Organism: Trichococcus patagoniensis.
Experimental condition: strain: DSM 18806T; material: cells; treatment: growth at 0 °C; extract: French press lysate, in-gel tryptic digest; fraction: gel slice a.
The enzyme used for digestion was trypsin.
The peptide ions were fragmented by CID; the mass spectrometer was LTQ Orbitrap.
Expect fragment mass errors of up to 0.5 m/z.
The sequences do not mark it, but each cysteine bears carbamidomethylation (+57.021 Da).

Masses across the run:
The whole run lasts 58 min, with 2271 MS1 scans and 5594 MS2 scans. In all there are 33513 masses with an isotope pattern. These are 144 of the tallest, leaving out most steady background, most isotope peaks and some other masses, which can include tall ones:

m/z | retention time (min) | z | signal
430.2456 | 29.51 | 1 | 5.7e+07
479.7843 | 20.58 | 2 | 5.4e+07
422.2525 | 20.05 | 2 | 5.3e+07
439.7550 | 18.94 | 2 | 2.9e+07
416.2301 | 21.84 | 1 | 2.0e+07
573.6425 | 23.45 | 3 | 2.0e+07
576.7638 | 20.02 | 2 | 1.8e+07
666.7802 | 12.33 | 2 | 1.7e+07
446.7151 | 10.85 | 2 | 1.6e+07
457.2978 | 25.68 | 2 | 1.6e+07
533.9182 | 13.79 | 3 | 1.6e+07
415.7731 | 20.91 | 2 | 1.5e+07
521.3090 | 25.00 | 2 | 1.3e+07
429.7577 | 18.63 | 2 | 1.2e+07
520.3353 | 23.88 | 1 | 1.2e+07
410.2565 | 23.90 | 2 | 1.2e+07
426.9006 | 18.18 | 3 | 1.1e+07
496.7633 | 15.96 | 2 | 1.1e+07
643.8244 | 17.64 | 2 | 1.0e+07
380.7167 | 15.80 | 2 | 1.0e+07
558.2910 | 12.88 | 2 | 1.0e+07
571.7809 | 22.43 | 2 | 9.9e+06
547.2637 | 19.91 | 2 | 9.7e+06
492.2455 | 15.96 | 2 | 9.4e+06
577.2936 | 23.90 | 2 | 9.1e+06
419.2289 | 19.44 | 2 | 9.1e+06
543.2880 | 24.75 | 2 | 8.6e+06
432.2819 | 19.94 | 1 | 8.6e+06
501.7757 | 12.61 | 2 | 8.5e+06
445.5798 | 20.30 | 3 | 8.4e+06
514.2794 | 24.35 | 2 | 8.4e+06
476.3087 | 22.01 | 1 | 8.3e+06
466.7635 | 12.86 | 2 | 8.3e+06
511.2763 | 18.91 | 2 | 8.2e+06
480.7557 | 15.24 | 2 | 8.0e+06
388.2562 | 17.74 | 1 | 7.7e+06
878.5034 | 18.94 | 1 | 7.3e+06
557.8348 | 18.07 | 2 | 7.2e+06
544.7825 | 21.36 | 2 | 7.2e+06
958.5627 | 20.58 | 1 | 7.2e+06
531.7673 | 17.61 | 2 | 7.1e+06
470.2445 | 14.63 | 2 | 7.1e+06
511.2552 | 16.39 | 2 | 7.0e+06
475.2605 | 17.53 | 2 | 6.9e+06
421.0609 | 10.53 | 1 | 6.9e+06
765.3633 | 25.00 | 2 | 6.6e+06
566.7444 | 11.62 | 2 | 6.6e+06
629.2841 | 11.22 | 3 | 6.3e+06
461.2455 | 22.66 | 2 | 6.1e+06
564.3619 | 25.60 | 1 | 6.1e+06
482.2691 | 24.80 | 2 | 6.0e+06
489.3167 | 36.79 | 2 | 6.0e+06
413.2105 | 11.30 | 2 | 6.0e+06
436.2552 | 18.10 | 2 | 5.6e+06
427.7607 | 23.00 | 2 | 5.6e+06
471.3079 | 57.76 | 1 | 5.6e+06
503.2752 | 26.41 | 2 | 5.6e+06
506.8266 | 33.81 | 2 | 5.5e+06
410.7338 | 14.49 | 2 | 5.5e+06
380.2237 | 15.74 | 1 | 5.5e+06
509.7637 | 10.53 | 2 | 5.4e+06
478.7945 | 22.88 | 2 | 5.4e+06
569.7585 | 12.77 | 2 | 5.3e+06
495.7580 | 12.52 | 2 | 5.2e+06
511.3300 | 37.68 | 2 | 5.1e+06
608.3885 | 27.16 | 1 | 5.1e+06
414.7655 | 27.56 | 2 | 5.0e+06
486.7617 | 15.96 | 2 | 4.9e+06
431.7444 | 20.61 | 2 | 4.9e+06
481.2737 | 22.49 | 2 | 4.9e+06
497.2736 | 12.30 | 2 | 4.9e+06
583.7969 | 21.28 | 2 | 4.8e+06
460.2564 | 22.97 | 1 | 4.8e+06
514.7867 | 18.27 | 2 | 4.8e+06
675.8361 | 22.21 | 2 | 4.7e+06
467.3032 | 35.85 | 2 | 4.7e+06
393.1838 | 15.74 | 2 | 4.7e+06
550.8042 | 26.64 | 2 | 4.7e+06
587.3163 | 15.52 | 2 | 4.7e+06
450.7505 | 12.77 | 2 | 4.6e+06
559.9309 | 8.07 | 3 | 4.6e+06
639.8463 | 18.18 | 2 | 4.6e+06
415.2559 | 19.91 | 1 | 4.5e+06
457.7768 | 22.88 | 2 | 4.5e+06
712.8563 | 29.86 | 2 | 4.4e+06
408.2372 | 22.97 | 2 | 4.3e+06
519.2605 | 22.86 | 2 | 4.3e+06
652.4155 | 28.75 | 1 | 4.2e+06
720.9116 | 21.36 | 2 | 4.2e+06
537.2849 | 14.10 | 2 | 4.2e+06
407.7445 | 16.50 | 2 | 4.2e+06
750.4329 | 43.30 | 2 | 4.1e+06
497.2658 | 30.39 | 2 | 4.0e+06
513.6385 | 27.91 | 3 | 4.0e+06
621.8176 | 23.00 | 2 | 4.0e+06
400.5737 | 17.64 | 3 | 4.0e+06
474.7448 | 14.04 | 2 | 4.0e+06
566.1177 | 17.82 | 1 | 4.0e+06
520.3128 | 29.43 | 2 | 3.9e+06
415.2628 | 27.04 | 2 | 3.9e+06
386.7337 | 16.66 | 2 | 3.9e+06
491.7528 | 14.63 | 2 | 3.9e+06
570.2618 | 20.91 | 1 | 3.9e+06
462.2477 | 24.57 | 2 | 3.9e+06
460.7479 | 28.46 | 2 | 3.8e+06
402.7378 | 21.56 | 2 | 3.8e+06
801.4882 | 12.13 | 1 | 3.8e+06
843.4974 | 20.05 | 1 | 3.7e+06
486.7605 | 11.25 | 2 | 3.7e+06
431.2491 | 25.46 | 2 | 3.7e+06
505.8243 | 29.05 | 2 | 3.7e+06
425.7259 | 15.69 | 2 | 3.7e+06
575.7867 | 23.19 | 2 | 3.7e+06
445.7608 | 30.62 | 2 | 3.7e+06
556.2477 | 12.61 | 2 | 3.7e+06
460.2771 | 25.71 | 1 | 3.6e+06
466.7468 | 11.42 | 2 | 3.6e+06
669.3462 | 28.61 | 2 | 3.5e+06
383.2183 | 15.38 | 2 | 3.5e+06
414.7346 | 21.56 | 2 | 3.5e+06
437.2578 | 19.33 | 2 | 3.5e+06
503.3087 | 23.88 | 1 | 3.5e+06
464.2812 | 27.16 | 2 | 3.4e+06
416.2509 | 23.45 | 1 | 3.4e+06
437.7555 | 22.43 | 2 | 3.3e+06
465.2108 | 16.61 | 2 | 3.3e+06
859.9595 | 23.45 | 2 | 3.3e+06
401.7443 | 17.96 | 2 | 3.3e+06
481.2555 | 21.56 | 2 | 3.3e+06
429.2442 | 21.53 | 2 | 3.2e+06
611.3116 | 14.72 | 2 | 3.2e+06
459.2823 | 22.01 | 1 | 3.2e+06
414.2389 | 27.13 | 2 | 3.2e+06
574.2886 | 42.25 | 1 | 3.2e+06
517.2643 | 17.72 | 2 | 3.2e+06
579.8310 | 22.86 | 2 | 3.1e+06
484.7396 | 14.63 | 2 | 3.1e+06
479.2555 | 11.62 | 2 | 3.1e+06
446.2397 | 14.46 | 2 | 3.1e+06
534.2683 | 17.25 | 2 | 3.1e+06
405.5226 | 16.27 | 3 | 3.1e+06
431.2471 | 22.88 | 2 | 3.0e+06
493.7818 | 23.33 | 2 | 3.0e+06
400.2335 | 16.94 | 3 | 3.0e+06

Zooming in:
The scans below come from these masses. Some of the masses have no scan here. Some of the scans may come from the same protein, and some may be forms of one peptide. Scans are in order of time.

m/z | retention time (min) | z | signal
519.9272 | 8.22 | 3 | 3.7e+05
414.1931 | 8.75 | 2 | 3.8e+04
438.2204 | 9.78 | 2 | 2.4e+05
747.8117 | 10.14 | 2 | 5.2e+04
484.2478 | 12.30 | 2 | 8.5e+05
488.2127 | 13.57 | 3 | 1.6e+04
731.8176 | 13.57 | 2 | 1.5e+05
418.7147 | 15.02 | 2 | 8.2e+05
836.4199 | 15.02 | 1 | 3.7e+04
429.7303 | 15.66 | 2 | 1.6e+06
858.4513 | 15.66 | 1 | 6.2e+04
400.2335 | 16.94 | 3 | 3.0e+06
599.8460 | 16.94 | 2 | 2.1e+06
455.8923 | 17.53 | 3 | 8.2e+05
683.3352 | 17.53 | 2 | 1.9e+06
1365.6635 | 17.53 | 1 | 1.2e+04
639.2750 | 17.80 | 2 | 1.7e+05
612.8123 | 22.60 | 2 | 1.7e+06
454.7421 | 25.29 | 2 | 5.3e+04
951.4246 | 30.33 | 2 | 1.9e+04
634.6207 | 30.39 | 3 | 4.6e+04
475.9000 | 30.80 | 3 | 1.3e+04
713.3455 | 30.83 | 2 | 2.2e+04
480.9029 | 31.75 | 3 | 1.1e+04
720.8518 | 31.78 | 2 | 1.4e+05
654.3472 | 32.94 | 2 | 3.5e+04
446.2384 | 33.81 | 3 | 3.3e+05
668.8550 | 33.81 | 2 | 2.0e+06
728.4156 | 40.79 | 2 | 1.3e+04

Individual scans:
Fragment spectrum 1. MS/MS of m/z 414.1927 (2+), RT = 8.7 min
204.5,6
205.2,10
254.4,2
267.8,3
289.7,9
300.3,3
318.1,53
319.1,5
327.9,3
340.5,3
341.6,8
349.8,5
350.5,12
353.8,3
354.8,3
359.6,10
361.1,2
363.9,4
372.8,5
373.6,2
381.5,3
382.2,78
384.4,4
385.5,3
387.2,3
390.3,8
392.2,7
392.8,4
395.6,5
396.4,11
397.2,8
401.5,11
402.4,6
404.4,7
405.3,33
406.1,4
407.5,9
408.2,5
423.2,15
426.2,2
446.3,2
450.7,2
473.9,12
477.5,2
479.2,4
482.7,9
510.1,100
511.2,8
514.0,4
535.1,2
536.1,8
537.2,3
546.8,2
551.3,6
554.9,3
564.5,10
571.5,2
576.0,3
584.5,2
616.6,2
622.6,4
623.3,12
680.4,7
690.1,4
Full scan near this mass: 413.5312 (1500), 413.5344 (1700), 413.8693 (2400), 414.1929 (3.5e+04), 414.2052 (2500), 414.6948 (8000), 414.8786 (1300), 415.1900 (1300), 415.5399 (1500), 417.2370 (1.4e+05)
Best hit: M[Oxidation]GISTM[Oxidation]R (strong, 90%)
Source protein: Glutamate synthase (NADH) large subunit (C8U37_10539, A0A2T5IMV9)
Interpreted peaks: 510.1: y4; 318.1: b3; 405.3: precursor-H2O^2; 423.2: y3; 623.3: y5; 205.2: b2; 511.2: y4 iso1; 680.4: y6; 387.2: b4-H2O

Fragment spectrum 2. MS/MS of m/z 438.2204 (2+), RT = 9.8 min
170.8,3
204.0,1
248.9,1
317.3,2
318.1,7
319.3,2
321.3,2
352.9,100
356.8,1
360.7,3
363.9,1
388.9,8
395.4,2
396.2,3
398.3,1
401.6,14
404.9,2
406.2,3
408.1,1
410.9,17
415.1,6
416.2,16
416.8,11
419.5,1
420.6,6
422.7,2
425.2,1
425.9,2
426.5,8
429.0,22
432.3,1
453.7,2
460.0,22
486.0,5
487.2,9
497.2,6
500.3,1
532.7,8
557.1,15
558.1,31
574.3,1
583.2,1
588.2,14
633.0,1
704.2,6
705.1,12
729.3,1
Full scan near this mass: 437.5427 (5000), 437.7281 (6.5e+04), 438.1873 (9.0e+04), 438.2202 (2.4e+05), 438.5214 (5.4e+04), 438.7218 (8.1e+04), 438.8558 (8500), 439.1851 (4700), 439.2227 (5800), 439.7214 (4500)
Best hit: GLM[Oxidation]AAPN[Deamidated]GK (very strong, 98%)
Source protein: DNA-directed RNA polymerase subunit beta' (rpoC, A0A2T5IJC0)
Interpreted peaks: 352.9: y7^2; 558.1: y6; 460.0: b5; 429.0: precursor-H2O^2; 416.2: y4; 557.1: b6; 705.1: y7; 487.2: y5; 388.9: b4; 318.1: b3; 170.8: b2

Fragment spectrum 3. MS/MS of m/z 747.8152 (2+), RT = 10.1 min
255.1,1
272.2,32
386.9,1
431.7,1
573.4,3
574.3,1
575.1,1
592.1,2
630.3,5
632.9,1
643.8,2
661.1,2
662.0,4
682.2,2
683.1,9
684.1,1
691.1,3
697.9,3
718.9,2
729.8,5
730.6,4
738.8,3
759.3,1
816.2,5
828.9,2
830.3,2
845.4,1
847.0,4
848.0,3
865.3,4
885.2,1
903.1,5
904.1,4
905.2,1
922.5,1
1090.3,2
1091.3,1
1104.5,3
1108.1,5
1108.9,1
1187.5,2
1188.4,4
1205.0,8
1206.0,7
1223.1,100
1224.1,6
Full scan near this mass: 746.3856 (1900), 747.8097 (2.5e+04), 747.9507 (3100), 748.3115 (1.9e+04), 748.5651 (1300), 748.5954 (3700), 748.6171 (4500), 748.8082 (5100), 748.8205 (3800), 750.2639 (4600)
Best hit: LGGM[Dioxidation]SNSGEGGEDPR (strong, 85%)
Source protein: Glutamate synthase (NADH) large subunit (C8U37_10539, A0A2T5IMV9)
Interpreted peaks: 1223.1: b13; 272.2: y2; 683.1: y14-NH3^2; 1224.1: b13 iso1; 630.3: y6; 816.2: y8; 865.3: b9; 573.4: y5; 1104.5: y11; 738.8: precursor-H2O^2; 661.1: b7-H2O; 592.1: b6

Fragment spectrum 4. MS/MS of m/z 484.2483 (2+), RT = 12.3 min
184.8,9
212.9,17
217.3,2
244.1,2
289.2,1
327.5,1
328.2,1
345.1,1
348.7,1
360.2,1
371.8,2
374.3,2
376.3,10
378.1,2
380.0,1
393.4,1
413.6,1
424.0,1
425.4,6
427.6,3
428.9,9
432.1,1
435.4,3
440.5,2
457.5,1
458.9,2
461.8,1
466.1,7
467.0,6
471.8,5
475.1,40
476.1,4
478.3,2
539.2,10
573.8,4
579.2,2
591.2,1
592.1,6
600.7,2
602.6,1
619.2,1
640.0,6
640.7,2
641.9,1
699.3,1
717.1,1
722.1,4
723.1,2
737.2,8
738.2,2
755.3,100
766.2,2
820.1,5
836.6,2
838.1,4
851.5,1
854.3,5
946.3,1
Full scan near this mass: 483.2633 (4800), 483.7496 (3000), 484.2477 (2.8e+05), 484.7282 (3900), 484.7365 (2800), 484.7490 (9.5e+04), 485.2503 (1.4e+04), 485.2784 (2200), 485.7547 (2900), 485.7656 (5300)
Best hit: IVDTYSNR (strong, 95%)
Source protein: site-specific DNA-methyltransferase (adenine-specific) (C8U37_11131, A0A2T5IJE4)
Interpreted peaks: 755.3: y6; 475.1: precursor-H2O^2; 212.9: b2; 539.2: y4; 376.3: y3; 428.9: b4; 184.8: a2; 737.2: y6-H2O; 640.0: y5; 592.1: b5; 854.3: y7; 427.6: y7^2; 378.1: y6^2

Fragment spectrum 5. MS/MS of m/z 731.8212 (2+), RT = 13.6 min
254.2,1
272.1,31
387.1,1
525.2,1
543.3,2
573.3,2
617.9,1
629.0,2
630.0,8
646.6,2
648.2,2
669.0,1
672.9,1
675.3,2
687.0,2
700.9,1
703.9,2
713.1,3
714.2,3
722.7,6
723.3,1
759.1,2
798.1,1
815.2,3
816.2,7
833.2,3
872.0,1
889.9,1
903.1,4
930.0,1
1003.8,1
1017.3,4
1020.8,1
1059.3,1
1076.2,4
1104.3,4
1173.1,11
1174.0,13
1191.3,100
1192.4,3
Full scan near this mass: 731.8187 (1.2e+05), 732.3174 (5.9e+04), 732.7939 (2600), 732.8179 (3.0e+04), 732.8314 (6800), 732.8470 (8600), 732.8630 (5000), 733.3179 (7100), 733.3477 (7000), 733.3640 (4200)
Relative to scan 3, this peptide measures about 31.99 Da lighter. Shared peaks include scan 3's y2, y5 and y11. Moved by the same mass: that scan's b9 to 833.2, b13 to 1191.3.
Best hit: LGGMSNSGEGGEDPR (very strong, 99%)
Source protein: Glutamate synthase (NADH) large subunit (C8U37_10539, A0A2T5IMV9)
Interpreted peaks: 1191.3: b13; 272.1: y2; 1174.0: b13-NH3; 1173.1: b13-H2O; 722.7: precursor-H2O^2; 1076.2: b12; 903.1: y9; 1017.3: y10; 1104.3: y11; 815.2: b9-H2O; 1192.4: b13 iso1; 833.2: b9; 646.6: y13^2; 573.3: y5; 629.0: b7-H2O; 675.3: y14^2; 687.0: b8-NH3

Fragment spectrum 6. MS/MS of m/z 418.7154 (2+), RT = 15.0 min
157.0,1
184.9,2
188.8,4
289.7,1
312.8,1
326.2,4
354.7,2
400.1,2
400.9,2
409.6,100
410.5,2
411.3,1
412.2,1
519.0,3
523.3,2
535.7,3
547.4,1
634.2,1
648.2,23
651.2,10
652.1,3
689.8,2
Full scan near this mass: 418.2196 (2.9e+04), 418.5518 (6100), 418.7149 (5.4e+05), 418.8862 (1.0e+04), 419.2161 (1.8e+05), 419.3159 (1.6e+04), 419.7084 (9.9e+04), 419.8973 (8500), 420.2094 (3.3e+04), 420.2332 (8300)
Best hit: GMTDTALK (strong, 85%)
Source protein: DNA-directed RNA polymerase subunit beta' (rpoC, A0A2T5IJC0)
Interpreted peaks: 409.6: precursor-H2O^2; 648.2: y6; 188.8: b2

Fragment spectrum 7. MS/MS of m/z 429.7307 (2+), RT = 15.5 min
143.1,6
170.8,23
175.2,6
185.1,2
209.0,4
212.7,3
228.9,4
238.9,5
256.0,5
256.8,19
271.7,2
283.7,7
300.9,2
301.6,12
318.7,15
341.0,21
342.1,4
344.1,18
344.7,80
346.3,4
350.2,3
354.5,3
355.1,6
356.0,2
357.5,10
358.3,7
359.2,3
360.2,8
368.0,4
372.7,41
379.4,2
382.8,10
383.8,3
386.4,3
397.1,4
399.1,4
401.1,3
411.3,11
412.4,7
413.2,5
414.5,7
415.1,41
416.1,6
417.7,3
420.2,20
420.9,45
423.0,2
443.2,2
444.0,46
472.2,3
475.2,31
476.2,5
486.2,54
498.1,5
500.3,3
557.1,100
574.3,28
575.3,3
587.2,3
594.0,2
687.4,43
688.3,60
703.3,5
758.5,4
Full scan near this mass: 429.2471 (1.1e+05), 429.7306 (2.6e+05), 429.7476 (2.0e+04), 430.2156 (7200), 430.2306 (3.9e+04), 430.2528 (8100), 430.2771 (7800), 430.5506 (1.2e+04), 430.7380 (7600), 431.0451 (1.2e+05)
Relative to scan 2, this peptide measures about 16.98 Da lighter. The peaks in common include that scan's b2. Moved by the same mass, divided by the ion's charge: that scan's y7 to 688.3, y7^2 to 344.7.
Best hit: GLMAAPNGK (very strong, 98%)
Source protein: DNA-directed RNA polymerase subunit beta' (rpoC, A0A2T5IJC0)
Interpreted peaks: 557.1: y6; 344.7: y7^2; 688.3: y7; 486.2: y5; 444.0: b5; 420.9: precursor-H2O^2; 415.1: y4; 170.8: b2; 143.1: a2; 355.1: b4-H2O

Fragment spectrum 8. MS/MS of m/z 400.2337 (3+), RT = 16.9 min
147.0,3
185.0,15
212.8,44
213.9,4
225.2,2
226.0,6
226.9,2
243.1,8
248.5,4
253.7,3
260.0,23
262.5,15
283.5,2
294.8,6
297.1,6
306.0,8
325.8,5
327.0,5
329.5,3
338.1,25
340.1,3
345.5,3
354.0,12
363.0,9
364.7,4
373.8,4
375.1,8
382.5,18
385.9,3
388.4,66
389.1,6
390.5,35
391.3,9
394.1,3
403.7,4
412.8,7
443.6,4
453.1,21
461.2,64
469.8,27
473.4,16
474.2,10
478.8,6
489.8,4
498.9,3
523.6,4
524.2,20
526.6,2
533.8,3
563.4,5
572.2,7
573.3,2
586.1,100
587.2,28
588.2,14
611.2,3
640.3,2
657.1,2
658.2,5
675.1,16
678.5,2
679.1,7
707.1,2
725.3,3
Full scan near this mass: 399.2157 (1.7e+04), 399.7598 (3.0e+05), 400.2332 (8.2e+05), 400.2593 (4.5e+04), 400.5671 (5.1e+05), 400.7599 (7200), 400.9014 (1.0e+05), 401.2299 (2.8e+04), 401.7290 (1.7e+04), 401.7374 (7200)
Best hit: NKPLASNVDLK (very strong, 99%)
Source protein: ATP-dependent zinc metalloprotease FtsH (ftsH, A0A2T5IPB1)
Interpreted peaks: 461.2: b9-H2O^2; 338.1: y6^2; 260.0: y2; 453.1: b4; 524.2: b5; 262.5: b5^2; 474.2: y4; 363.0: b7^2; 306.0: b6^2; 243.1: b2; 375.1: y3; 478.8: y9^2; 226.0: b2-NH3; 611.2: b6; 725.3: b7; 147.0: y1; 340.1: b3

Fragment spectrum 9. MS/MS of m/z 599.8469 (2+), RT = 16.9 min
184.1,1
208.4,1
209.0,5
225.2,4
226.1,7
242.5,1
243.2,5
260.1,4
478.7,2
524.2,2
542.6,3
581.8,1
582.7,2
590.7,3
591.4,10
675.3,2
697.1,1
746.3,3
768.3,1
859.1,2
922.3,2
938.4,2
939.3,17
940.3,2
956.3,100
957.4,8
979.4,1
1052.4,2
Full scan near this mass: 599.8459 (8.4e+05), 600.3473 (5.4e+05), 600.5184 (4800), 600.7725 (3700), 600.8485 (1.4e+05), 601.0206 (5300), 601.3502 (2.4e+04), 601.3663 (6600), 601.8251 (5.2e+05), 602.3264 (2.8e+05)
The same neutral mass as scan 8, in a different charge state and at about the same time. The peaks in common include that scan's b5, y2 and y9^2.
Best hit: NKPLASNVDLK (very strong, 99%)
Source protein: ATP-dependent zinc metalloprotease FtsH (ftsH, A0A2T5IPB1)
Interpreted peaks: 956.3: y9; 939.3: b9; 957.4: y9 iso1; 226.1: b2-NH3; 225.2: b2-H2O; 260.1: y2; 542.6: y10^2; 746.3: y7; 590.7: precursor-H2O^2; 1052.4: b10; 478.7: y9^2; 938.4: y9-H2O; 922.3: b9-NH3; 675.3: y6; 940.3: b9 iso1; 524.2: b5

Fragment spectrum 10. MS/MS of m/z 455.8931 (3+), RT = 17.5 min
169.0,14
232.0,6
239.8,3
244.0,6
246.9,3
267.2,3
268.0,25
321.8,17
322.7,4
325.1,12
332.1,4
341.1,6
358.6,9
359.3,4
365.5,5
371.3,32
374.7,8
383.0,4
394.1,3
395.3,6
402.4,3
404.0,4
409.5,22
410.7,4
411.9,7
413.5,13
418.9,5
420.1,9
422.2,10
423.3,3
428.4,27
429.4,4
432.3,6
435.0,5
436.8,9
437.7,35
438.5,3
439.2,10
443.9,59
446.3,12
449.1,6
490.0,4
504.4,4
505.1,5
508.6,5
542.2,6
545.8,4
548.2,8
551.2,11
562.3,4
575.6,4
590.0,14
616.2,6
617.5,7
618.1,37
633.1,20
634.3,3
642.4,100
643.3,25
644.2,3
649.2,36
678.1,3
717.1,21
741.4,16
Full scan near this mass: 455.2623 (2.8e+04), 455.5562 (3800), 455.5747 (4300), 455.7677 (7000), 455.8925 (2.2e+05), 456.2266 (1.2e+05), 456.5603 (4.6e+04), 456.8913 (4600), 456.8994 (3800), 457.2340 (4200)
Best hit: M[Oxidation]VEEIVTSEGQK (strong, 95%)
Source protein: Glutamate synthase (NADH) large subunit (C8U37_10539, A0A2T5IMV9)
Interpreted peaks: 618.1: b5; 649.2: y6; 409.5: b7^2; 717.1: b6; 325.1: y6^2; 422.2: y8-H2O^2; 374.7: y7^2; 548.2: y5; 505.1: b4; 332.1: y3; 246.9: b2

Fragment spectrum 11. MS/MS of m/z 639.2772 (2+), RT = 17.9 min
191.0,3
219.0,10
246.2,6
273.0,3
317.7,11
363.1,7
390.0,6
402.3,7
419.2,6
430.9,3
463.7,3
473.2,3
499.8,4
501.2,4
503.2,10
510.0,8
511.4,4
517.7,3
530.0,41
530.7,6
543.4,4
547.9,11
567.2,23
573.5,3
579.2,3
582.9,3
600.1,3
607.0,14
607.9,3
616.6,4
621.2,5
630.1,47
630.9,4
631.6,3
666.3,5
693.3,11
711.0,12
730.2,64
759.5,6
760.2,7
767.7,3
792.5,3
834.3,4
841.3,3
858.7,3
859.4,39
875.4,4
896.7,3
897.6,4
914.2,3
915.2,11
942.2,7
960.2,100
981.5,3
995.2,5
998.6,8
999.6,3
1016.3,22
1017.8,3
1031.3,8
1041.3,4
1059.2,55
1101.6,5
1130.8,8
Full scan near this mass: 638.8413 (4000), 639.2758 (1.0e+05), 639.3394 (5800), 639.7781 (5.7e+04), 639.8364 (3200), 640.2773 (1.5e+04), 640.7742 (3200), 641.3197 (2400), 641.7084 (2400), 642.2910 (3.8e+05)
Best hit: SMVTEYGM[Oxidation]SEK (very strong, 99%)
Source protein: ATP-dependent zinc metalloprotease FtsH (ftsH, A0A2T5IPB1)
Interpreted peaks: 960.2: y8; 730.2: y6; 1059.2: y9; 630.1: precursor-H2O^2; 530.0: y9^2 or b5-H2O; 859.4: y7; 567.2: y5; 711.0: b6; 317.7: b3; 693.3: b6-H2O; 915.2: b8; 547.9: b5; 219.0: b2; 510.0: y4; 942.2: y8-H2O; 363.1: y3; 419.2: b4; 1041.3: y9-H2O; 841.3: y7-H2O; 191.0: a2

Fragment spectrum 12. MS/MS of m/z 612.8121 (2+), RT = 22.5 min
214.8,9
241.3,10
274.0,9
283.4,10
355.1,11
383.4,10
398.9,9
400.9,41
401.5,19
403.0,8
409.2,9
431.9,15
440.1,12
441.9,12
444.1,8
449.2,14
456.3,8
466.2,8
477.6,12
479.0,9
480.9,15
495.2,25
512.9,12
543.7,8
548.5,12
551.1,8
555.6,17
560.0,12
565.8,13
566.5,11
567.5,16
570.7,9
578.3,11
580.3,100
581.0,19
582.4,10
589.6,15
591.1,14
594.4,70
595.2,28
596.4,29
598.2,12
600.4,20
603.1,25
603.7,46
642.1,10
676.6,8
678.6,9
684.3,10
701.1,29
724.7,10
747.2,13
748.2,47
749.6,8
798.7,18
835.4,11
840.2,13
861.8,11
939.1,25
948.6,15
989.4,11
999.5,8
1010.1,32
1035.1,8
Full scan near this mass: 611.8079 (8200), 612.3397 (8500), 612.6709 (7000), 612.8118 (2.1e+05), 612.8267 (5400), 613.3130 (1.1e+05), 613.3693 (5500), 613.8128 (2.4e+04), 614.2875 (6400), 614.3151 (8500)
Best hit: TIAVTGDSADFK (strong, 90%)
Source protein: site-specific DNA-methyltransferase (adenine-specific) (C8U37_11131, A0A2T5IJE4)
Interpreted peaks: 603.7: precursor-H2O^2; 1010.1: y10; 939.1: y9; 840.2: y8; 409.2: y3; 214.8: b2

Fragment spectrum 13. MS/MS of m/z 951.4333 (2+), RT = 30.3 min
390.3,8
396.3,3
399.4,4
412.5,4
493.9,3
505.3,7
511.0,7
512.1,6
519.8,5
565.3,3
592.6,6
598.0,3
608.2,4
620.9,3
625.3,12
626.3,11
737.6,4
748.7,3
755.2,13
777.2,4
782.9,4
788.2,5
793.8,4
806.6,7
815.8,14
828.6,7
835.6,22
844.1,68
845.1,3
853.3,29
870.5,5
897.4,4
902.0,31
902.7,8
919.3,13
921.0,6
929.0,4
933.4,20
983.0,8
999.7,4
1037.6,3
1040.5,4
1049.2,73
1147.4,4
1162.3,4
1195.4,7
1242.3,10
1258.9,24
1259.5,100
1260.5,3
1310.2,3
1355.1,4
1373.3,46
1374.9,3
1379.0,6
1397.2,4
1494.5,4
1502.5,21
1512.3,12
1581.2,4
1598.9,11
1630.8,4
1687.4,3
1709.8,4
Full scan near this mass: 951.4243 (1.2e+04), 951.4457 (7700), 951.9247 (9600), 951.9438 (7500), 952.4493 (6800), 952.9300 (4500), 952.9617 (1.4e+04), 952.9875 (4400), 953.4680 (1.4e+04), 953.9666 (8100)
Best hit: TLGQENPIFM[Oxidation]M[Dioxidation]SDSGAR (strong, 90%)
Source protein: DNA-directed RNA polymerase subunit beta' (rpoC, A0A2T5IJC0)
Interpreted peaks: 1259.5: y11; 1049.2: y9; 844.1: y15^2; 1373.3: y12; 902.0: y8; 853.3: b8; 1502.5: y13; 815.8: y14^2; 755.2: y7; 625.3: b6-H2O; 1512.3: b13; 1242.3: y11-NH3; 511.0: b5-H2O; 1147.4: b10; 1162.3: y10; 1494.5: b13-H2O; 1260.5: y11 iso1; 1687.4: y15

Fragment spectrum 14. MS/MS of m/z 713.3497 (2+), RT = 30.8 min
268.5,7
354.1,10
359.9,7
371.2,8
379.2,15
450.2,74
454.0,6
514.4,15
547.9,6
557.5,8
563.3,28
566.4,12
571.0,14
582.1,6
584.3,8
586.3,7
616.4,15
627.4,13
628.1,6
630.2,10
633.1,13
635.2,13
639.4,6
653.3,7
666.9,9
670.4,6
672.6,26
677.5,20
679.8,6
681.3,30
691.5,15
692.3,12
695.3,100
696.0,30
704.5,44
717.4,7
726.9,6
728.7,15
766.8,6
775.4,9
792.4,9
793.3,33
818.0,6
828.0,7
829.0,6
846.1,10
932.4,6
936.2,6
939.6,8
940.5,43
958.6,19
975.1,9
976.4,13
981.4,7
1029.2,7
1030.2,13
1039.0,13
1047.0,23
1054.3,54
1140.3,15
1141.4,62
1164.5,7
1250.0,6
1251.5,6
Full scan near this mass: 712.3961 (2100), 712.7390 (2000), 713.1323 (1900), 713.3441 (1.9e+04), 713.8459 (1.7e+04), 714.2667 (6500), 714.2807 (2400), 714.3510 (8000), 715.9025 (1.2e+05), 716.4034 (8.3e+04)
Best hit: GNISNFTQ[Deamidated]LAGM[Oxidation]R (strong, 95%)
Source protein: DNA-directed RNA polymerase subunit beta' (rpoC, A0A2T5IJC0)
Interpreted peaks: 450.2: y4; 1141.4: y10; 1054.3: y9; 704.5: precursor-H2O^2; 940.5: y8; 793.3: y7; 563.3: y5; 379.2: y3; 616.4: b6-NH3; 633.1: b6; 976.4: b9; 354.1: b4-H2O; 775.4: y7-H2O; 717.4: b7-NH3; 1251.5: b12; 628.1: y11^2

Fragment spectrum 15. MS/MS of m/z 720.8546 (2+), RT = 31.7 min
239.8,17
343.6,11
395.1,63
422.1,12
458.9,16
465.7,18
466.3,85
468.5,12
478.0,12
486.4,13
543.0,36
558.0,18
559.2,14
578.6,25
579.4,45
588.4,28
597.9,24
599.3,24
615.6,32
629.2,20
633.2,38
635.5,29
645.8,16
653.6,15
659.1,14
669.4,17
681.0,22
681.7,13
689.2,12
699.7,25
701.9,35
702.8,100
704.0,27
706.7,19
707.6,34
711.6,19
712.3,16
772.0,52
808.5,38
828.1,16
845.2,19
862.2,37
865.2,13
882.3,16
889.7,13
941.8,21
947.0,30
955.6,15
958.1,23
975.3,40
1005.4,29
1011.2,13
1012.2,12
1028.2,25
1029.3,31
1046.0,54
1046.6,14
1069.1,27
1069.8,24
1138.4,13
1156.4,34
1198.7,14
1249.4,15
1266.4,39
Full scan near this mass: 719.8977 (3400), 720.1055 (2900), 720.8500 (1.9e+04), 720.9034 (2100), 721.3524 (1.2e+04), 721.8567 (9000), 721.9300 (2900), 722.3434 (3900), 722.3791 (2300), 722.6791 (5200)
Against scan 14, the neutral mass is about 15.01 Da heavier. The peaks in common include scan 14's b6. Shifted by that mass, divided by the ion's charge: scan 14's b12 to 1266.4, y7 to 808.5, y10 to 1156.4, y11^2 to 635.5.
Best hit: GNISNFTQLAGM[Dioxidation]R (strong, 85%)
Source protein: DNA-directed RNA polymerase subunit beta' (rpoC, A0A2T5IJC0)
Interpreted peaks: 466.3: y4; 395.1: y3; 975.3: b9; 1266.4: b12; 808.5: y7; 633.2: b6; 862.2: b8; 1156.4: y10; 707.6: y6; 635.5: y11^2; 711.6: precursor-H2O^2; 1249.4: b12-NH3; 1046.6: b10; 1138.4: y10-H2O; 486.4: b5

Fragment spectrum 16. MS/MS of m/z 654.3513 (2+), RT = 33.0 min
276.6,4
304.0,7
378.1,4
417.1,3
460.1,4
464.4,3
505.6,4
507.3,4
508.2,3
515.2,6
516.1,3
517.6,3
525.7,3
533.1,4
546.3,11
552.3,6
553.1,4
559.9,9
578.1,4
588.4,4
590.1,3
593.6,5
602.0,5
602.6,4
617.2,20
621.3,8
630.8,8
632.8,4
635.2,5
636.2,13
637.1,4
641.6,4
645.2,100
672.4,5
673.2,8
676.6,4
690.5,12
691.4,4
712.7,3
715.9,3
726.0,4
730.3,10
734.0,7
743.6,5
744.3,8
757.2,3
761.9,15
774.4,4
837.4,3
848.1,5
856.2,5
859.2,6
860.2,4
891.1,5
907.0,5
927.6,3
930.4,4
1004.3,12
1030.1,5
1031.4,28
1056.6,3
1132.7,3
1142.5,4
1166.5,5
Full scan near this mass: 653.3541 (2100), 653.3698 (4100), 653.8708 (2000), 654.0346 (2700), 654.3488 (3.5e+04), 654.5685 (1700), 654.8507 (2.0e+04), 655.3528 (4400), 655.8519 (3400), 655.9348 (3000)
Best hit: LYTAELAEIER (very strong, 99%)
Source protein: site-specific DNA-methyltransferase (adenine-specific) (C8U37_11131, A0A2T5IJE4)
Interpreted peaks: 645.2: precursor-H2O^2; 1031.4: y9; 617.2: y5; 1004.3: b9; 546.3: y4; 730.3: y6; 744.3: b7-H2O; 673.2: b6-H2O; 304.0: y2; 859.2: y7; 930.4: y8; 578.1: b5; 378.1: b3; 860.2: y7 iso1; 417.1: y3

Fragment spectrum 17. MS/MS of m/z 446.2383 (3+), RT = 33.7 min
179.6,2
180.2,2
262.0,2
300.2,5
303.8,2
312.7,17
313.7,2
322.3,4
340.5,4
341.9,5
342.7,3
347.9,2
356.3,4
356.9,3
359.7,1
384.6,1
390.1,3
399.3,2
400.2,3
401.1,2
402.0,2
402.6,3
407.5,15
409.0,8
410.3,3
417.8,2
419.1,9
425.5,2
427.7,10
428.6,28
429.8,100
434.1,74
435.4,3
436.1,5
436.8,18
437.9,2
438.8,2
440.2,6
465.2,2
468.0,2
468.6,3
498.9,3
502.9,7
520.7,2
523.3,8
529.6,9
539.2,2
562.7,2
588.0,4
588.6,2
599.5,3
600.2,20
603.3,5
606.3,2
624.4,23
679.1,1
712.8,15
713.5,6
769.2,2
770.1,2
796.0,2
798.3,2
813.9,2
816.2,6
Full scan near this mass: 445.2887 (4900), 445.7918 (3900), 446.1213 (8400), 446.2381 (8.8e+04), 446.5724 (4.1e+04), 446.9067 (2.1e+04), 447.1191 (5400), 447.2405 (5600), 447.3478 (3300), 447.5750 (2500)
Best hit: IM[Oxidation]ELPITSNFR (very strong, 99%)
Source protein: DNA-directed RNA polymerase subunit beta' (rpoC, A0A2T5IJC0)
Interpreted peaks: 624.4: y5; 600.2: b5; 312.7: y5^2; 407.5: b7^2; 419.1: y3-NH3; 523.3: y4; 713.5: b6; 436.1: y3; 322.3: y2; 390.1: b3

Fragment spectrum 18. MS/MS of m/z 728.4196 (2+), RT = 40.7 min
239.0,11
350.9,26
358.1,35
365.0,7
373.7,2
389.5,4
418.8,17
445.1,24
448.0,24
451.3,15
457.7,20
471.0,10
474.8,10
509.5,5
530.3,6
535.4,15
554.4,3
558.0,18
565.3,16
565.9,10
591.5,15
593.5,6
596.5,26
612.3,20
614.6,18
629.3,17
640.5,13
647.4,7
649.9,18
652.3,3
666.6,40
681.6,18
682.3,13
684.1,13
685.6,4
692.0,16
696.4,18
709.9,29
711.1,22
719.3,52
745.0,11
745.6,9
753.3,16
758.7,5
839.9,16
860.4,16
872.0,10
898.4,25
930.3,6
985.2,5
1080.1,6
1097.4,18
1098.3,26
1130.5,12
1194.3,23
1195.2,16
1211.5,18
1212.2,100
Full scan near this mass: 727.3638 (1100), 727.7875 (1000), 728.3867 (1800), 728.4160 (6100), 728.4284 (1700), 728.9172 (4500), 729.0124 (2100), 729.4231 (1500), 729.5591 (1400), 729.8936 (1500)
Best hit: LLM[Oxidation]LAAQ[Deamidated]NILNPK (moderate, 70%); else LLM[Oxidation]LAAQN[Deamidated]ILNPK (very weak, 25%)
Same sequence; the site is what is uncertain.
Source protein: DNA-directed RNA polymerase subunit beta' (rpoC, A0A2T5IJC0)
Interpreted peaks under the best match: 1212.2: b11; 719.3: precursor-H2O^2; 358.1: y3; 1098.3: b10; 898.4: y8; 1194.3: b11-H2O; 558.0: b5; 629.3: b6; 1195.2: b11-H2O iso1; 471.0: y4; 530.3: a5; 985.2: b9

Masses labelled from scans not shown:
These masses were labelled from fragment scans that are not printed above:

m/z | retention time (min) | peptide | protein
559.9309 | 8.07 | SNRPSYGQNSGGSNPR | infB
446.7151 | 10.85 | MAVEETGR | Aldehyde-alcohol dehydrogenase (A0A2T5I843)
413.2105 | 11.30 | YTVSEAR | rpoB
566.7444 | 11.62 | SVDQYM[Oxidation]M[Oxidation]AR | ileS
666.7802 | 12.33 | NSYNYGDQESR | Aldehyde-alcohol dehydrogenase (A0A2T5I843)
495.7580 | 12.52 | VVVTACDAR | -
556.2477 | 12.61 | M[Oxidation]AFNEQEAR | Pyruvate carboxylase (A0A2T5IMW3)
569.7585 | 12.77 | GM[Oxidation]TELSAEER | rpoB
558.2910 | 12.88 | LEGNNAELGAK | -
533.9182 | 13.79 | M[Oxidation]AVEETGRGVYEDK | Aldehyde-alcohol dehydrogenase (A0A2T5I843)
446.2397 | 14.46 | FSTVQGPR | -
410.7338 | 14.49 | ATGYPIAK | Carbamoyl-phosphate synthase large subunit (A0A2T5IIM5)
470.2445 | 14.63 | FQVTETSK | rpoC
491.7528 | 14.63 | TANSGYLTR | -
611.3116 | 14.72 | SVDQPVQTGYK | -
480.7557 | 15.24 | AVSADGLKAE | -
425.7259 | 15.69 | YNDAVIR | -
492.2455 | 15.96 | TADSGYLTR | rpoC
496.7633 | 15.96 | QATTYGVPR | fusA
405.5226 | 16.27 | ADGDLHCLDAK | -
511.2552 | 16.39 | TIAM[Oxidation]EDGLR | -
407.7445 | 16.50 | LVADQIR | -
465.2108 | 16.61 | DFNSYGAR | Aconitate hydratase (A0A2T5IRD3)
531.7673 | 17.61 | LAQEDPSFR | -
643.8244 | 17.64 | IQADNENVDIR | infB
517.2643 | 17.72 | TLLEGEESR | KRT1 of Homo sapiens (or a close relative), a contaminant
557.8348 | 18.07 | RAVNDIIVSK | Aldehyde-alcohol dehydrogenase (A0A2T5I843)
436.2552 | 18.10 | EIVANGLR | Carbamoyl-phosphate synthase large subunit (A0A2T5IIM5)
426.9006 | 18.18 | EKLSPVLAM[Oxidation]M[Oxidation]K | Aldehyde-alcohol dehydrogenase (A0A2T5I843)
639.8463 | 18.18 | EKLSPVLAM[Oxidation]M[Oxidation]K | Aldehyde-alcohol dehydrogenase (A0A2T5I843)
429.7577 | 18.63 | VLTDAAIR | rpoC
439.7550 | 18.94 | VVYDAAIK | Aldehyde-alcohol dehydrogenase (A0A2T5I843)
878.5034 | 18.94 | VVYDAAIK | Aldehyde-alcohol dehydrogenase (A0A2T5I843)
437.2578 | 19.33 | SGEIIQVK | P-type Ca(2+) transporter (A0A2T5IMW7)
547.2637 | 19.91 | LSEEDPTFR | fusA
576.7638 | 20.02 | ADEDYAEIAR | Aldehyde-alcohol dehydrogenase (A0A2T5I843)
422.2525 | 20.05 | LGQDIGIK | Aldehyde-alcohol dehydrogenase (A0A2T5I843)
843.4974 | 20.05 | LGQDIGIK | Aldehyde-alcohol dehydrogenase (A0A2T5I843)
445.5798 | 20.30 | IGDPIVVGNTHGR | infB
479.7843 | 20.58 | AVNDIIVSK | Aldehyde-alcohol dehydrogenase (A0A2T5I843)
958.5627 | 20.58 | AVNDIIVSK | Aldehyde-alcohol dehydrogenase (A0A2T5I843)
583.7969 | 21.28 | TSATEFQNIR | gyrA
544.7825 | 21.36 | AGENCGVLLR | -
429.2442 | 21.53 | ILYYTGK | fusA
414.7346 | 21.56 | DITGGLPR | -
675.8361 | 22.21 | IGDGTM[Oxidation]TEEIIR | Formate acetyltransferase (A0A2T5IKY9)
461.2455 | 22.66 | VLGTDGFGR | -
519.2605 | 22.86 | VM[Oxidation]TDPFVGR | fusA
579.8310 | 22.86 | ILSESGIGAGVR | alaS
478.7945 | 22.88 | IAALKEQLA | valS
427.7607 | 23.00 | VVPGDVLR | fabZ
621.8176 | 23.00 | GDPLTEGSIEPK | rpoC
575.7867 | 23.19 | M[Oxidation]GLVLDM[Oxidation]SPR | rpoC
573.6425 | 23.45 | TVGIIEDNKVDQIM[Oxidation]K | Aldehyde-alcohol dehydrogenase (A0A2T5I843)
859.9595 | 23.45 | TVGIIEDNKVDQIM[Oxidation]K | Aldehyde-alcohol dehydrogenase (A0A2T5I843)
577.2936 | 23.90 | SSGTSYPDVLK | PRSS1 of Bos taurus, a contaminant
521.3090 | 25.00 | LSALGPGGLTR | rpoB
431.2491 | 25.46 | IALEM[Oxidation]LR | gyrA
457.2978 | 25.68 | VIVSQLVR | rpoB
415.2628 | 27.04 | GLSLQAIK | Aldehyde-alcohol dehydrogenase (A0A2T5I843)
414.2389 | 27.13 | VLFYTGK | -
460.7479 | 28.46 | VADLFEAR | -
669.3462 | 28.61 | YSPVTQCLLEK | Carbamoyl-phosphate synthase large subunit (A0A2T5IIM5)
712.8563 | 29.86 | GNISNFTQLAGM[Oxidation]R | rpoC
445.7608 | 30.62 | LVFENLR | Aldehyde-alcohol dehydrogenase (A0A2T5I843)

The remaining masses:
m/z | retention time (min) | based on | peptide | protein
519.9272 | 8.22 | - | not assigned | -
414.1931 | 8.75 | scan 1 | M[Oxidation]GISTM[Oxidation]R | Glutamate synthase (NADH) large subunit (A0A2T5IMV9)
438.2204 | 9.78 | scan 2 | GLM[Oxidation]AAPN[Deamidated]GK | rpoC
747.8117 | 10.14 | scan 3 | LGGM[Dioxidation]SNSGEGGEDPR | Glutamate synthase (NADH) large subunit (A0A2T5IMV9)
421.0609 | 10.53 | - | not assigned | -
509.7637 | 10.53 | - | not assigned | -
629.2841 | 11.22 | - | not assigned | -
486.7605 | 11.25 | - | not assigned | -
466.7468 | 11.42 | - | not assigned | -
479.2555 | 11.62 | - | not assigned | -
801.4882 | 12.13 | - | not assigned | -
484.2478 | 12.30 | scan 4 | IVDTYSNR | site-specific DNA-methyltransferase (adenine-specific) (A0A2T5IJE4)
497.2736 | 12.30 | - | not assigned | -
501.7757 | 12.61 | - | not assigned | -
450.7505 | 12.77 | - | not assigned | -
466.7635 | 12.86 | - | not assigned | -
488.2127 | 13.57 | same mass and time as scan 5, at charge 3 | LGGMSNSGEGGEDPR | Glutamate synthase (NADH) large subunit (A0A2T5IMV9)
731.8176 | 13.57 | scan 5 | LGGMSNSGEGGEDPR | Glutamate synthase (NADH) large subunit (A0A2T5IMV9)
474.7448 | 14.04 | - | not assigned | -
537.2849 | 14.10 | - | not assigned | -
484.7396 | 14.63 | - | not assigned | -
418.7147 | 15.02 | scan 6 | GMTDTALK | rpoC
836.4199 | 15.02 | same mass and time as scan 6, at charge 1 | GMTDTALK | rpoC
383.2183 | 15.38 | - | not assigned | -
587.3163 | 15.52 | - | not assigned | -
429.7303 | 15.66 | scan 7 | GLMAAPNGK | rpoC
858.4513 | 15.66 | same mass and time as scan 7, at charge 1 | GLMAAPNGK | rpoC
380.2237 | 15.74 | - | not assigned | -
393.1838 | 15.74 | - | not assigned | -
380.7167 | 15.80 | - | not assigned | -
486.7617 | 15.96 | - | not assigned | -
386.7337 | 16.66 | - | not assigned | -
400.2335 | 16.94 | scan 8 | NKPLASNVDLK | ftsH
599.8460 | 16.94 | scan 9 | NKPLASNVDLK | ftsH
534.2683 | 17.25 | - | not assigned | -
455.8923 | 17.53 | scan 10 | M[Oxidation]VEEIVTSEGQK | Glutamate synthase (NADH) large subunit (A0A2T5IMV9)
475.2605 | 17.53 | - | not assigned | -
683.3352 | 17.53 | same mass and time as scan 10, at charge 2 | M[Oxidation]VEEIVTSEGQK | Glutamate synthase (NADH) large subunit (A0A2T5IMV9)
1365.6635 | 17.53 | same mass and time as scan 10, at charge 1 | M[Oxidation]VEEIVTSEGQK | Glutamate synthase (NADH) large subunit (A0A2T5IMV9)
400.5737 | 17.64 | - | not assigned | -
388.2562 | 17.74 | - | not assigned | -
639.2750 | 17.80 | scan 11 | SMVTEYGM[Oxidation]SEK | ftsH
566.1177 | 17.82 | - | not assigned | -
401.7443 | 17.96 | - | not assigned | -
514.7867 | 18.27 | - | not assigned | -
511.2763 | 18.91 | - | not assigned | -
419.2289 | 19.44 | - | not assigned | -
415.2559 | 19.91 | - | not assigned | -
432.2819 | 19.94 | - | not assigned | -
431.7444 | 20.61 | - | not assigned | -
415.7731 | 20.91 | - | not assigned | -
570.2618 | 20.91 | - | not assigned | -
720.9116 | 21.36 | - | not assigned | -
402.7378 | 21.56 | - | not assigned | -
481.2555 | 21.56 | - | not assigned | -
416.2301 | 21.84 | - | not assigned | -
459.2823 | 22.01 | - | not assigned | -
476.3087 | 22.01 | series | likely an ethoxylated polymer, one of a series 44.026 Da apart in neutral mass | -
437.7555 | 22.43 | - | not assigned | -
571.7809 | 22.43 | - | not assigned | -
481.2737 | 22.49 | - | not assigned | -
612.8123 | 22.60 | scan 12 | TIAVTGDSADFK | site-specific DNA-methyltransferase (adenine-specific) (A0A2T5IJE4)
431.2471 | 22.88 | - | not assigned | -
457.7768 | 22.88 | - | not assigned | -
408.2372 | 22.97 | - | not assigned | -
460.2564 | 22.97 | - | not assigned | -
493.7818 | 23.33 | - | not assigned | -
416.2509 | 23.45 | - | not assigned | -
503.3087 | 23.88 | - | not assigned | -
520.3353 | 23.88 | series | likely an ethoxylated polymer, one of a series 44.026 Da apart in neutral mass | -
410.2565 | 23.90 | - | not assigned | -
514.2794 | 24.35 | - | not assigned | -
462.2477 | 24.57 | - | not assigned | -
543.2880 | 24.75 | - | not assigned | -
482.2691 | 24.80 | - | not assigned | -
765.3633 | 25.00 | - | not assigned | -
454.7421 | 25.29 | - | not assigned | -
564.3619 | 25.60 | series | likely an ethoxylated polymer, one of a series 44.026 Da apart in neutral mass | -
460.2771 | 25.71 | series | likely an ethoxylated polymer, one of a series 44.026 Da apart in neutral mass | -
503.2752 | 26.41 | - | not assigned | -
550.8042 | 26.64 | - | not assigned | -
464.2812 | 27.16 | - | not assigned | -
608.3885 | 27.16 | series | likely an ethoxylated polymer, one of a series 44.026 Da apart in neutral mass | -
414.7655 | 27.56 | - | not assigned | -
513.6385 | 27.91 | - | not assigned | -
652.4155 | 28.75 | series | likely an ethoxylated polymer, one of a series 44.026 Da apart in neutral mass | -
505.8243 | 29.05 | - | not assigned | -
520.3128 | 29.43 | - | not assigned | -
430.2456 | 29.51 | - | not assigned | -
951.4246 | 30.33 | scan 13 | TLGQENPIFM[Oxidation]M[Dioxidation]SDSGAR | rpoC
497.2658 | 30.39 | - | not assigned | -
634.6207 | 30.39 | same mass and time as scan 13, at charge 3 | TLGQENPIFM[Oxidation]M[Dioxidation]SDSGAR | rpoC
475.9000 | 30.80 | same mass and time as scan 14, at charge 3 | GNISNFTQ[Deamidated]LAGM[Oxidation]R | rpoC
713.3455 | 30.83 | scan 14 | GNISNFTQ[Deamidated]LAGM[Oxidation]R | rpoC
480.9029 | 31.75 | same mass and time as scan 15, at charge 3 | GNISNFTQLAGM[Dioxidation]R | rpoC
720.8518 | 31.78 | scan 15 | GNISNFTQLAGM[Dioxidation]R | rpoC
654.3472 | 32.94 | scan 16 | LYTAELAEIER | site-specific DNA-methyltransferase (adenine-specific) (A0A2T5IJE4)
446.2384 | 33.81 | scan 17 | IM[Oxidation]ELPITSNFR | rpoC
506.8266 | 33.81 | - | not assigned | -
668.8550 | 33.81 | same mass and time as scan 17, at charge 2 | IM[Oxidation]ELPITSNFR | rpoC
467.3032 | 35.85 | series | likely an ethoxylated polymer, one of a series 44.026 Da apart in neutral mass | -
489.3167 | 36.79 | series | likely an ethoxylated polymer, one of a series 44.026 Da apart in neutral mass | -
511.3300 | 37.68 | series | likely an ethoxylated polymer, one of a series 44.026 Da apart in neutral mass | -
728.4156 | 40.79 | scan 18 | LLM[Oxidation]LAAQ[Deamidated]NILNPK (site uncertain) | rpoC
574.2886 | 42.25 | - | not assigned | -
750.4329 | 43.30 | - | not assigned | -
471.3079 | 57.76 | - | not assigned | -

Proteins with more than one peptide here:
- Scans 1, 3, 5 and 10: 3 peptides of Glutamate synthase (NADH) large subunit (C8U37_10539, A0A2T5IMV9). These scans cover residues 113-124, 734-740 and 906-920 of its 1525 residues.
- Scans 2, 6, 7, 13, 14, 15, 17 and 18: 6 peptides of DNA-directed RNA polymerase subunit beta' (rpoC, A0A2T5IJC0). These scans cover residues 471-483, 719-768 and 786-793 of its 1214 residues.
- Scans 4, 12 and 16: 3 peptides of site-specific DNA-methyltransferase (adenine-specific) (C8U37_11131, A0A2T5IJE4). These scans cover residues 122-133, 448-455 and 674-684 of its 858 residues.
- Scans 8, 9 and 11: 2 peptides of ATP-dependent zinc metalloprotease FtsH (ftsH, A0A2T5IPB1). These scans cover residues 376-386 and 539-549 of its 703 residues.